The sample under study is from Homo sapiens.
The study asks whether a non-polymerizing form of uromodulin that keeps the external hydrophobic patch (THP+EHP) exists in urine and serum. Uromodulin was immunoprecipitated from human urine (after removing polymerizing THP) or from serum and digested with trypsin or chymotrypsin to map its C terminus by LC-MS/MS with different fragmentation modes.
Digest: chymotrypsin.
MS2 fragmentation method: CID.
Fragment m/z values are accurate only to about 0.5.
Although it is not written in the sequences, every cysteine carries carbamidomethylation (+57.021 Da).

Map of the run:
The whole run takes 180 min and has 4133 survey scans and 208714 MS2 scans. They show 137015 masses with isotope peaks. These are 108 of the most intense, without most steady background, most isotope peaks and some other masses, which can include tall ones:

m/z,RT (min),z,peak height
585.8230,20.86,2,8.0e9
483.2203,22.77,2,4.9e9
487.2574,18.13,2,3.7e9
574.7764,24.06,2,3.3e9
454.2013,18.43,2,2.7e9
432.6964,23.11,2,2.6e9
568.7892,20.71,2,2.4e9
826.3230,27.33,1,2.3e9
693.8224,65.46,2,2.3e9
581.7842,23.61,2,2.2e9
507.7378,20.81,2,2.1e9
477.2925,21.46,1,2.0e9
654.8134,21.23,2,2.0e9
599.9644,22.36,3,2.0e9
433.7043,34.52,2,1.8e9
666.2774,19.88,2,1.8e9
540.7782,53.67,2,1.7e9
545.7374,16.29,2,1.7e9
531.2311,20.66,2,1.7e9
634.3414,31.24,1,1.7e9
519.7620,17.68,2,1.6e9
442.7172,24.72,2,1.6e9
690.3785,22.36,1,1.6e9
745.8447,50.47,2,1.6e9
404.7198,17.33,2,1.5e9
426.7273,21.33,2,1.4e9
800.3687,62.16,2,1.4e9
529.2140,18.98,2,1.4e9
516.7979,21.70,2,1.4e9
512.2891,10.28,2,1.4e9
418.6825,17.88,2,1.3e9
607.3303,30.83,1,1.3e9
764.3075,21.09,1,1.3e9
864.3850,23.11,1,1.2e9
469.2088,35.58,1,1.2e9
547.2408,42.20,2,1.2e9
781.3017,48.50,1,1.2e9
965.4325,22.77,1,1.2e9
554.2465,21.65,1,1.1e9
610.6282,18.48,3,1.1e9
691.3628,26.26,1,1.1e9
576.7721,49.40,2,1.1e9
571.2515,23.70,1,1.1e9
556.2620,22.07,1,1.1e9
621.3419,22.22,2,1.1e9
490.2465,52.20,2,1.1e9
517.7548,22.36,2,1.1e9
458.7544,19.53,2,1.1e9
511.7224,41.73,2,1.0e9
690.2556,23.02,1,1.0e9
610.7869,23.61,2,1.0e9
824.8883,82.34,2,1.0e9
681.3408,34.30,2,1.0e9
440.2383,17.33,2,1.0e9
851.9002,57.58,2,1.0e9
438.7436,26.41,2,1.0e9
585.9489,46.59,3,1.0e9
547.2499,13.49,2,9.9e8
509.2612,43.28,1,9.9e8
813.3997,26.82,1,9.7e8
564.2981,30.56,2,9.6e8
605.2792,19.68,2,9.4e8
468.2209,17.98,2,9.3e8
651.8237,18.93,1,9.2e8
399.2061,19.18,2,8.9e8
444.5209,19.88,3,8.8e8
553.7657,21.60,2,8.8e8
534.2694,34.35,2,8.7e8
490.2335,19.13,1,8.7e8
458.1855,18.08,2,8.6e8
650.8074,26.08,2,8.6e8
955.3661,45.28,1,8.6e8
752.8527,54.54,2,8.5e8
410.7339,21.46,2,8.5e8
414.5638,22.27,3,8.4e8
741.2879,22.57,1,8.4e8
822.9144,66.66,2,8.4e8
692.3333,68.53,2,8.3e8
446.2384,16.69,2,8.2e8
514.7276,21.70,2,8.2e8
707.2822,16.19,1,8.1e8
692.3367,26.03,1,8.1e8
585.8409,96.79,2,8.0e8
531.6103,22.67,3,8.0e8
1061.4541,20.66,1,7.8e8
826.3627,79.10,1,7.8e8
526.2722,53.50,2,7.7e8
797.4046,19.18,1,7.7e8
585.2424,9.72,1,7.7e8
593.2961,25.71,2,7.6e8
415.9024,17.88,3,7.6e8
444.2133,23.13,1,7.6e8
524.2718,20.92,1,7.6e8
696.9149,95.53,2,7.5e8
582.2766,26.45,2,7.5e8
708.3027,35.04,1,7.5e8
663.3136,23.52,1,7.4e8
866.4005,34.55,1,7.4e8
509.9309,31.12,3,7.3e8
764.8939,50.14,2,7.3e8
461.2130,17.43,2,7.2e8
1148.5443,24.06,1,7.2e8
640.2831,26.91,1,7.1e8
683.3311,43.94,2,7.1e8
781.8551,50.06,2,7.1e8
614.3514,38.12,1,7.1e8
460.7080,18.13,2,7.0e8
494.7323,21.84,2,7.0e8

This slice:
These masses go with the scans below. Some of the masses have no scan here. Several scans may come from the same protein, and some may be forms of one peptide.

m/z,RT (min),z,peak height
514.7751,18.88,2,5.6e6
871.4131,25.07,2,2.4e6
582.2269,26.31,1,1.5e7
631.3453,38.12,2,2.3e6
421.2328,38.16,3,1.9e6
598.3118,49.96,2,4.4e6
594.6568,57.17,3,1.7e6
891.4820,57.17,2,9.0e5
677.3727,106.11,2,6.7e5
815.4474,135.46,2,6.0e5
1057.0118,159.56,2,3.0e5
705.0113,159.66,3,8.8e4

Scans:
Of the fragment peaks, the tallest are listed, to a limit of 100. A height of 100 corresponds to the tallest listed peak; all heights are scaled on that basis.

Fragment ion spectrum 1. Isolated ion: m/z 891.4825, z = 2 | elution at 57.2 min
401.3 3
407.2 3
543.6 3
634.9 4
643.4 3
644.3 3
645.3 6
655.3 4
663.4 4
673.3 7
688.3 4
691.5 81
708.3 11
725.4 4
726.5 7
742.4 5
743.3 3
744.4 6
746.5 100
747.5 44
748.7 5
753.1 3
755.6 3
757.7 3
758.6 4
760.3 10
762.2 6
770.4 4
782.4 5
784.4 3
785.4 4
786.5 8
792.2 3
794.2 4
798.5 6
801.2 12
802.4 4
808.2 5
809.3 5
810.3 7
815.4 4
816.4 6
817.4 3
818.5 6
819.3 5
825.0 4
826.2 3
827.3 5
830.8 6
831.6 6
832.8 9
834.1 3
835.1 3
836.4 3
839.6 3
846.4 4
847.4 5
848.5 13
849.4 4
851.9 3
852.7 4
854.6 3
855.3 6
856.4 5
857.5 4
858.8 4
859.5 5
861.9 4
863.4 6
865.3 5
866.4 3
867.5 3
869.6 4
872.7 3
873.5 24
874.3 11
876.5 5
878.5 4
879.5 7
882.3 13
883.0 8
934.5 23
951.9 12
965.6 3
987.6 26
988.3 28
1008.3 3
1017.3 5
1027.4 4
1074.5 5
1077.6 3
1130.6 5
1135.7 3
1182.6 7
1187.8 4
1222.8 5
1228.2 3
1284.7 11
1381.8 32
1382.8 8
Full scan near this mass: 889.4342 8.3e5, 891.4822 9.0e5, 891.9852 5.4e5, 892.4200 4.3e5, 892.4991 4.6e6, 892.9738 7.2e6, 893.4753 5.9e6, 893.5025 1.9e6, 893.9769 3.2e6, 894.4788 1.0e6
Leading candidate: GKGSAPPGPVPEGSIRIY
Conf.: near certain
From: Glutathione S-transferase omega-1 (GSTO1, P78417)
Fragment annotation: 708.3 is y6 | 934.5 is y8 | 1130.6 is y10 | 1284.7 is y12 | 1381.8 is y13 | 691.5 is y13(2+) | 401.3 is b5 | 848.5 is b10 | 1074.5 is b12 | 801.2 is b17(2+) | 882.3 is prec-H2O(2+) | 849.4 is b10 isotope | 1382.8 is y13 isotope

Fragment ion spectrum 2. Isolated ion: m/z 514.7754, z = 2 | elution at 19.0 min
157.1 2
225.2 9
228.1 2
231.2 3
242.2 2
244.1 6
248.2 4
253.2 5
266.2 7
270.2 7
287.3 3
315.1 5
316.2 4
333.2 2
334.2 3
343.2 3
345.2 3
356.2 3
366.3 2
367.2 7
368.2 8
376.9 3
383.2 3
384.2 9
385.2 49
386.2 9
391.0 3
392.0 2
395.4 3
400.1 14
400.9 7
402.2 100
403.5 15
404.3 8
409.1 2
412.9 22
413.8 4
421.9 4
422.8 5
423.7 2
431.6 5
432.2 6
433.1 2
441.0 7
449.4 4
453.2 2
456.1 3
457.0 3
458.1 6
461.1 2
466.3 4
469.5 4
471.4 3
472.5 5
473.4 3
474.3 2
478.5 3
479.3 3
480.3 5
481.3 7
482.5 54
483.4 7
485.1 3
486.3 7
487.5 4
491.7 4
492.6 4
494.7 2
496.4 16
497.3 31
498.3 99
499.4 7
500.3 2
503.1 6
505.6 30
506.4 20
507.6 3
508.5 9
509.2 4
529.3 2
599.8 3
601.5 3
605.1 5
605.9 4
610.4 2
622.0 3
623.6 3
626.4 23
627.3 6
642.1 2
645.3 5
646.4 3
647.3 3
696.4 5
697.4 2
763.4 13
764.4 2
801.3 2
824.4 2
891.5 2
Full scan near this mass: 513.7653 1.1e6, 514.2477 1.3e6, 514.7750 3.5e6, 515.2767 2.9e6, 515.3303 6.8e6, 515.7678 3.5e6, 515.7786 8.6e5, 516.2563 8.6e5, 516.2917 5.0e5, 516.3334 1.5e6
Leading candidate: HKHPPVQW
Conf.: near certain
From: Retinoic acid receptor responder protein 2 (RARRES2, Q99969)
Fragment annotation: 333.2 is y2 | 432.2 is y3 | 529.3 is y4 | 626.4 is y5 | 763.4 is y6 | 891.5 is y7 | 266.2 is b2 | 696.4 is b6 | 824.4 is b7 | 412.9 is b7(2+) | 248.2 is b2-H2O | 385.2 is b3-H2O | 505.6 is prec-H2O(2+) | 627.3 is y5 isotope | 697.4 is b6 isotope | 764.4 is y6 isotope

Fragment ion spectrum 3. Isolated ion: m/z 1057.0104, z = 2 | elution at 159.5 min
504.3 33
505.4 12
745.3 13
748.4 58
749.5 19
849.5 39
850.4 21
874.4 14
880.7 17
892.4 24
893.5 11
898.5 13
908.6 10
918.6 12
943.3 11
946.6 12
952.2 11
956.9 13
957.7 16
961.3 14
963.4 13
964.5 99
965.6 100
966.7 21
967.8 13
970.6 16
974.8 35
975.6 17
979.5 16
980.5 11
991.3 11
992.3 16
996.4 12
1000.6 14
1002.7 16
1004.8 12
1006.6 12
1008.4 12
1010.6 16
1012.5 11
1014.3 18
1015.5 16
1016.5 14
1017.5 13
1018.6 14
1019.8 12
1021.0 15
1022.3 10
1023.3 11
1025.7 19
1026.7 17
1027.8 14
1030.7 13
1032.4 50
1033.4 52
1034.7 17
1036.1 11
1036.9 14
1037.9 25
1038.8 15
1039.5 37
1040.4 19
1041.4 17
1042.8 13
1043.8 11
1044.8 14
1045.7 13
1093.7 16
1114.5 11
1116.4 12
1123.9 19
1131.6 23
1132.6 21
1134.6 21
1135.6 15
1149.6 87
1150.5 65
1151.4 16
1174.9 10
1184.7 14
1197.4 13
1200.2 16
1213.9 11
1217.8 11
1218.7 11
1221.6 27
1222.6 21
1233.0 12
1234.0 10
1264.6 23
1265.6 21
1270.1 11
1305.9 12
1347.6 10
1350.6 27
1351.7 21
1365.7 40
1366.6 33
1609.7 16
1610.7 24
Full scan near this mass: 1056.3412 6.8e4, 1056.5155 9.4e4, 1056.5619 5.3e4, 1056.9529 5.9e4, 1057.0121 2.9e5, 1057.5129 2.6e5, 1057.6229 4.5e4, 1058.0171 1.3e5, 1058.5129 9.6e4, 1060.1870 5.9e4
Leading candidate: AFQETSVESAVDTPFPAGIF
Conf.: very likely
From: Retinoic acid receptor responder protein 2 (RARRES2, Q99969)
Fragment annotation: 504.3 is y5 | 748.4 is y7 | 849.5 is y8 | 964.5 is y9 | 1134.6 is y11 | 1221.6 is y12 | 1350.6 is y13 | 892.4 is b8 | 979.5 is b9 | 1149.6 is b11 | 1264.6 is b12 | 1365.7 is b13 | 1609.7 is b15 | 745.3 is b7-H2O | 874.4 is b8-H2O | 1032.4 is b10-H2O | 1033.4 is b10-NH3 | 1131.6 is b11-H2O | 1347.6 is b13-H2O | 505.4 is y5 isotope | 749.5 is y7 isotope | 850.4 is y8 isotope | 893.5 is b8 isotope | 980.5 is b9 isotope | 1135.6 is y11 isotope | 1150.5 is b11 isotope | 1222.6 is y12 isotope | 1265.6 is b12 isotope | 1351.7 is y13 isotope | 1366.6 is b13 isotope

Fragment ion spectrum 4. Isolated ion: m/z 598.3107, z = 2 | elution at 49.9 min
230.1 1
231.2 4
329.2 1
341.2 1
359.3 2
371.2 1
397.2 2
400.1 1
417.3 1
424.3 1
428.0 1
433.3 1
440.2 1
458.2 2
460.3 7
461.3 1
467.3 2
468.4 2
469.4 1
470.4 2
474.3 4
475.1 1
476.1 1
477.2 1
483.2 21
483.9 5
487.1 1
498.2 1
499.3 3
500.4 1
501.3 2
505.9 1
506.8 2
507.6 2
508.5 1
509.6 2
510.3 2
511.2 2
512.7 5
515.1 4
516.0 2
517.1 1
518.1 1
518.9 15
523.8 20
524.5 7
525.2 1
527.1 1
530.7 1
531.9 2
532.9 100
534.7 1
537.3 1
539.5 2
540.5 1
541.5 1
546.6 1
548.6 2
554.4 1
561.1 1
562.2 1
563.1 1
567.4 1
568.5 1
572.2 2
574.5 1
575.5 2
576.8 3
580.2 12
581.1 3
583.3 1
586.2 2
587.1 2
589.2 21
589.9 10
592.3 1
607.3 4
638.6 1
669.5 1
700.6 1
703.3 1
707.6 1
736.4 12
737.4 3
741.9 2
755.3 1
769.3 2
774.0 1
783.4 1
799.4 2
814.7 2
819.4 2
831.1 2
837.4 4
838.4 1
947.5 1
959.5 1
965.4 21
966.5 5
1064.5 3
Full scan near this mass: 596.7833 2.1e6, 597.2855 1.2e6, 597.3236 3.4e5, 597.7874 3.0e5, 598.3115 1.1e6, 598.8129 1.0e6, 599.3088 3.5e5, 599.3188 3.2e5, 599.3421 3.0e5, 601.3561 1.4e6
Leading candidate: VHCPIETQVL
Conf.: near certain
From: Retinoic acid receptor responder protein 2 (RARRES2, Q99969)
Fragment annotation: 231.2 is y2 | 460.3 is y4 | 799.4 is y7 | 397.2 is b3 | 607.3 is b5 | 736.4 is b6 | 837.4 is b7 | 965.4 is b8 | 483.2 is b8(2+) | 1064.5 is b9 | 532.9 is b9(2+) | 572.2 is y5-NH3 | 523.8 is b9-H2O(2+) | 461.3 is y4 isotope | 737.4 is b6 isotope | 838.4 is b7 isotope | 966.5 is b8 isotope

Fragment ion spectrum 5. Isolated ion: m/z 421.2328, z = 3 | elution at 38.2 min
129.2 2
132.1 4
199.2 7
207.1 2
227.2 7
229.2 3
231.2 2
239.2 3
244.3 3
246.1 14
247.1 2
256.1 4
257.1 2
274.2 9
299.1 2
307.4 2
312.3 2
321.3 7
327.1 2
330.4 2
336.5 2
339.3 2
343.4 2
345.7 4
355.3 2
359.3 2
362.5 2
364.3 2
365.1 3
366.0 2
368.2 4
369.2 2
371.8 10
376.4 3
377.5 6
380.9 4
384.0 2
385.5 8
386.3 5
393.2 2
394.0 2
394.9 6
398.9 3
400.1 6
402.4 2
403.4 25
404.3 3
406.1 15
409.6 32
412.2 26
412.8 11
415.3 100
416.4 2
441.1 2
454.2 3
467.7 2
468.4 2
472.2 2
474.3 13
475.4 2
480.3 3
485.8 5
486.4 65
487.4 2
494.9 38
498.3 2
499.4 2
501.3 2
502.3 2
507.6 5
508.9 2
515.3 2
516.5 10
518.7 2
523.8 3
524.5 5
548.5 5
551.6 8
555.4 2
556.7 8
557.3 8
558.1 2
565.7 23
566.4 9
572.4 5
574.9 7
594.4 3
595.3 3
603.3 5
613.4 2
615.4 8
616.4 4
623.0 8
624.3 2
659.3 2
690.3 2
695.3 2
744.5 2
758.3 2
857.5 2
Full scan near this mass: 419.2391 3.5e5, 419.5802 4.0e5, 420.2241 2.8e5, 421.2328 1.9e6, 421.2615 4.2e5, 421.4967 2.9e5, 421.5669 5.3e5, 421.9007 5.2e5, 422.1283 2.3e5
Leading candidate: CIKLGSEDKVL
Conf.: near certain
From: Retinoic acid receptor responder protein 2 (RARRES2, Q99969)
Fragment annotation: 132.1 is y1 | 231.2 is y2 | 359.3 is y3 | 474.3 is y4 | 603.3 is y5 | 494.9 is y9(2+) | 274.2 is b2 | 515.3 is b4 | 572.4 is b5 | 516.5 is b9(2+) | 565.7 is b10(2+) | 246.1 is a2 | 415.3 is prec-H2O(3+) | 475.4 is y4 isotope

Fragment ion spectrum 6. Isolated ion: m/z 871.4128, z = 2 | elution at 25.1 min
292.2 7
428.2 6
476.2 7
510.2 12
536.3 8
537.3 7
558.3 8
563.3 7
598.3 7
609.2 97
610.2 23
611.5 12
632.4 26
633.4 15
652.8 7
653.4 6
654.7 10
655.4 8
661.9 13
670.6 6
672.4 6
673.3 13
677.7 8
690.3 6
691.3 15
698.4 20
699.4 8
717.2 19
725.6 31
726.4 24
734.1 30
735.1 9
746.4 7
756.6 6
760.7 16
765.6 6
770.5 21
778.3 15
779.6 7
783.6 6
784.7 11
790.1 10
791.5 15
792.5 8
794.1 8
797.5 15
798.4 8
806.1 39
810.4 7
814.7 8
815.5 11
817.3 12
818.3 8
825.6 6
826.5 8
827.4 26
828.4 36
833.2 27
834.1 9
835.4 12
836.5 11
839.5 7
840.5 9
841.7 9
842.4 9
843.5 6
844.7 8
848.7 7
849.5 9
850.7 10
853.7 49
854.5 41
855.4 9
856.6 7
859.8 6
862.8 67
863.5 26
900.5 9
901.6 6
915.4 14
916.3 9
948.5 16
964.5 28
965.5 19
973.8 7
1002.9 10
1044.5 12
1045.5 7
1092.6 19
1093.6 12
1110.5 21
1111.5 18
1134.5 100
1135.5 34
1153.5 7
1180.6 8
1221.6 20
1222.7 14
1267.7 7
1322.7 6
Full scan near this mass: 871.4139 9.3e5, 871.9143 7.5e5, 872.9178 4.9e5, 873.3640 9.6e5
Leading candidate: VLREAEEHQETQCL
Conf.: near certain
From: Retinoic acid receptor responder protein 2 (RARRES2, Q99969)
Fragment annotation: 292.2 is y2 | 778.3 is y6 | 915.4 is y7 | 1044.5 is y8 | 698.4 is b6 | 827.4 is b7 | 964.5 is b8 | 1092.6 is b9 | 1221.6 is b10 | 1322.7 is b11 | 661.9 is b11(2+) | 806.1 is b13(2+) | 810.4 is b7-NH3 | 862.8 is prec-H2O(2+) | 699.4 is b6 isotope | 916.3 is y7 isotope | 965.5 is b8 isotope | 1045.5 is y8 isotope | 1093.6 is b9 isotope | 1222.7 is b10 isotope

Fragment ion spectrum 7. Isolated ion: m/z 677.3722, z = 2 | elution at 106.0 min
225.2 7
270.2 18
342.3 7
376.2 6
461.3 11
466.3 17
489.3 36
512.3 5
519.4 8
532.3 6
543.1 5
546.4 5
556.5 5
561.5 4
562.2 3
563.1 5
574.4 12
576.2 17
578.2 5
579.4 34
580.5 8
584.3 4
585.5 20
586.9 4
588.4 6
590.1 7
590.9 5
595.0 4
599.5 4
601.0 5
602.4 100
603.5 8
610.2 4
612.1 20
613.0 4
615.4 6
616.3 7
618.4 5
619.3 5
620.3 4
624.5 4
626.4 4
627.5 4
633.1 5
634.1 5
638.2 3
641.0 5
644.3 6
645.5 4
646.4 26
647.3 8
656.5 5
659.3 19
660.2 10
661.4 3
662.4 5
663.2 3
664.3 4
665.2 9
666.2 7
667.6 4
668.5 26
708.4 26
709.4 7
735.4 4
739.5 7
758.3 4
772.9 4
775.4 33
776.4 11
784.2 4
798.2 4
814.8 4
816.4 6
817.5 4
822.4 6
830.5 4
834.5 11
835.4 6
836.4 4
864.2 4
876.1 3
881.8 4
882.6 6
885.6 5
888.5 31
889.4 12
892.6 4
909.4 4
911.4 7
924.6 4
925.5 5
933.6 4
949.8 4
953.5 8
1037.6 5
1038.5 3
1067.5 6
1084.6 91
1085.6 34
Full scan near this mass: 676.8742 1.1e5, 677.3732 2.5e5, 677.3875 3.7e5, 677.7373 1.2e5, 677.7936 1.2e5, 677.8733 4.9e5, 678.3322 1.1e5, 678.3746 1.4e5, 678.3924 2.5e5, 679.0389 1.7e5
Leading candidate: GLVPVLENSQGQL
Conf.: near certain
From: Glutathione S-transferase omega-1 (GSTO1, P78417)
Fragment annotation: 532.3 is y5 | 646.4 is y6 | 775.4 is y7 | 888.5 is y8 | 1084.6 is y10 | 270.2 is b3 | 466.3 is b5 | 579.4 is b6 | 708.4 is b7 | 822.4 is b8 | 1037.6 is b10 | 1067.5 is y10-NH3 | 892.6 is b9-NH3 | 668.5 is prec-H2O(2+) | 580.5 is b6 isotope | 647.3 is y6 isotope | 709.4 is b7 isotope | 776.4 is y7 isotope | 889.4 is y8 isotope | 1038.5 is b10 isotope | 1085.6 is y10 isotope

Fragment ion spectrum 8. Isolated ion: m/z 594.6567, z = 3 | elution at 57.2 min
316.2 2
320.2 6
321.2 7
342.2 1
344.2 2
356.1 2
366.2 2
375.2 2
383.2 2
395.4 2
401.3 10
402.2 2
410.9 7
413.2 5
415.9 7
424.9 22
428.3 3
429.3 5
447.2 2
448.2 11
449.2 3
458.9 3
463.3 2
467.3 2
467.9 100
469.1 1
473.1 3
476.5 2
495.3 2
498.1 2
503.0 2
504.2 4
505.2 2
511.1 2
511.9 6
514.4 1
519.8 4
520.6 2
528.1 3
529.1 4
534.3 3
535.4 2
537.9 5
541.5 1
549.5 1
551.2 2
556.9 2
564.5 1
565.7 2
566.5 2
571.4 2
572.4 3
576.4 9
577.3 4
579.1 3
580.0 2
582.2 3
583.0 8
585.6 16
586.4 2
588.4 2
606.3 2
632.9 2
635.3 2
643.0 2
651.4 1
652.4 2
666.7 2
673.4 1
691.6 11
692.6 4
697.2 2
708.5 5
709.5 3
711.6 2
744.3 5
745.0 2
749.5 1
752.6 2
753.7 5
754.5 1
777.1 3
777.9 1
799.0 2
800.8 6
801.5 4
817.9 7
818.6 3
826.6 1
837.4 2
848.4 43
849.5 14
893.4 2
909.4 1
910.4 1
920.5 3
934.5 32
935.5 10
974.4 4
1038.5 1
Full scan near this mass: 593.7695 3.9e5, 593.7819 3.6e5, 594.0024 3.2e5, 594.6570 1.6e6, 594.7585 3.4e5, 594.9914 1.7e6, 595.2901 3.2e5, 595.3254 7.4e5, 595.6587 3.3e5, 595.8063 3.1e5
Same neutral mass as scan 1, in a different charge state and at about the same time. Shared peaks include scan 1's b5, b10, y6, y8 and y13(2+).
Leading candidate: GKGSAPPGPVPEGSIRIY
Conf.: near certain
From: Glutathione S-transferase omega-1 (GSTO1, P78417)
Fragment annotation: 708.5 is y6 | 934.5 is y8 | 467.9 is y8(2+) | 691.6 is y13(2+) | 401.3 is b5 | 652.4 is b8 | 375.2 is b9(2+) | 848.4 is b10 | 424.9 is b10(2+) | 537.9 is b12(2+) | 585.6 is y11-H2O(2+) | 402.2 is b5 isotope | 709.5 is y6 isotope | 849.5 is b10 isotope | 935.5 is y8 isotope

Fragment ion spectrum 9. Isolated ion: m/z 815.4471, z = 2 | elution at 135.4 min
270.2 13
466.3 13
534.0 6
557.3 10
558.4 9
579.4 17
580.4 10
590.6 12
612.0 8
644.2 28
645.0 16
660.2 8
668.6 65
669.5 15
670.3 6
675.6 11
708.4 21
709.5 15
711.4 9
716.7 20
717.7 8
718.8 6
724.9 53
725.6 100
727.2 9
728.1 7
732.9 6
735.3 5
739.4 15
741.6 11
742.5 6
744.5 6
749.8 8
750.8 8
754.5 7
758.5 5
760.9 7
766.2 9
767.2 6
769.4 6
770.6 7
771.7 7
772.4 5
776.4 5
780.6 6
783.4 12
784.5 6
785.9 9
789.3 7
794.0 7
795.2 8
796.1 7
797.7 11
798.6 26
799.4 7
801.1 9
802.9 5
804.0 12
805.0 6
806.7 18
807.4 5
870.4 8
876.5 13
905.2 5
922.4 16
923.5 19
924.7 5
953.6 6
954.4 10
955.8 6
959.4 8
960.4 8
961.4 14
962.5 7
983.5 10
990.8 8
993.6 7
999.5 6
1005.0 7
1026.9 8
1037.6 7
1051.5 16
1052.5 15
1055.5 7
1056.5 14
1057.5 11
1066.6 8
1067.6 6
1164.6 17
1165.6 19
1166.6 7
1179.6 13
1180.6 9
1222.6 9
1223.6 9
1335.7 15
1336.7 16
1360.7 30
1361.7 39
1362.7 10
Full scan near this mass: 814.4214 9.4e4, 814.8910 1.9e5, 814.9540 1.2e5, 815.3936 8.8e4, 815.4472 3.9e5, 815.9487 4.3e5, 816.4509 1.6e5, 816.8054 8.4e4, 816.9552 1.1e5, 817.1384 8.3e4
Relative to scan 7, the neutral mass is about 276.15 Da heavier. The peaks in common include that scan's b3, b5, b6, b7 and b10. Shifted by that mass: scan 7's y6 to 922.4 (y8 here), y7 to 1051.5 (y9 here), y8 to 1164.6 (y10 here), y10 to 1360.7 (y12 here).
Leading candidate: GLVPVLENSQGQLIY
Conf.: very likely
From: Glutathione S-transferase omega-1 (GSTO1, P78417)
Fragment annotation: 922.4 is y8 | 1051.5 is y9 | 1164.6 is y10 | 1360.7 is y12 | 270.2 is b3 | 466.3 is b5 | 579.4 is b6 | 708.4 is b7 | 1037.6 is b10 | 1222.6 is b12 | 1335.7 is b13 | 1066.6 is a11 | 806.7 is prec-H2O(2+) | 1223.6 is b12 isotope

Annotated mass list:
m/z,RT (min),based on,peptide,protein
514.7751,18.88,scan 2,HKHPPVQW,RARRES2
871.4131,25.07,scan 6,VLREAEEHQETQCL,RARRES2
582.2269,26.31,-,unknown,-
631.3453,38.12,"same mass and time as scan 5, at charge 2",CIKLGSEDKVL,RARRES2
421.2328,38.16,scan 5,CIKLGSEDKVL,RARRES2
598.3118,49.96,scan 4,VHCPIETQVL,RARRES2
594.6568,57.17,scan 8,GKGSAPPGPVPEGSIRIY,GSTO1
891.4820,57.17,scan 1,GKGSAPPGPVPEGSIRIY,GSTO1
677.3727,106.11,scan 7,GLVPVLENSQGQL,GSTO1
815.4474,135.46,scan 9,GLVPVLENSQGQLIY,GSTO1
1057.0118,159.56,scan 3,AFQETSVESAVDTPFPAGIF,RARRES2
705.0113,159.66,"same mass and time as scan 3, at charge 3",AFQETSVESAVDTPFPAGIF,RARRES2

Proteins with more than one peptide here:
- Scans 1, 7, 8 and 9: 3 peptides of Glutathione S-transferase omega-1 (GSTO1, P78417). These scans cover residues 10-27 and 70-84 of its 241 residues.
- Scans 2, 3, 4, 5 and 6: 5 peptides of Retinoic acid receptor responder protein 2 (RARRES2, Q99969). These scans cover residues 38-65, 101-111 and 115-136 of its 163 residues.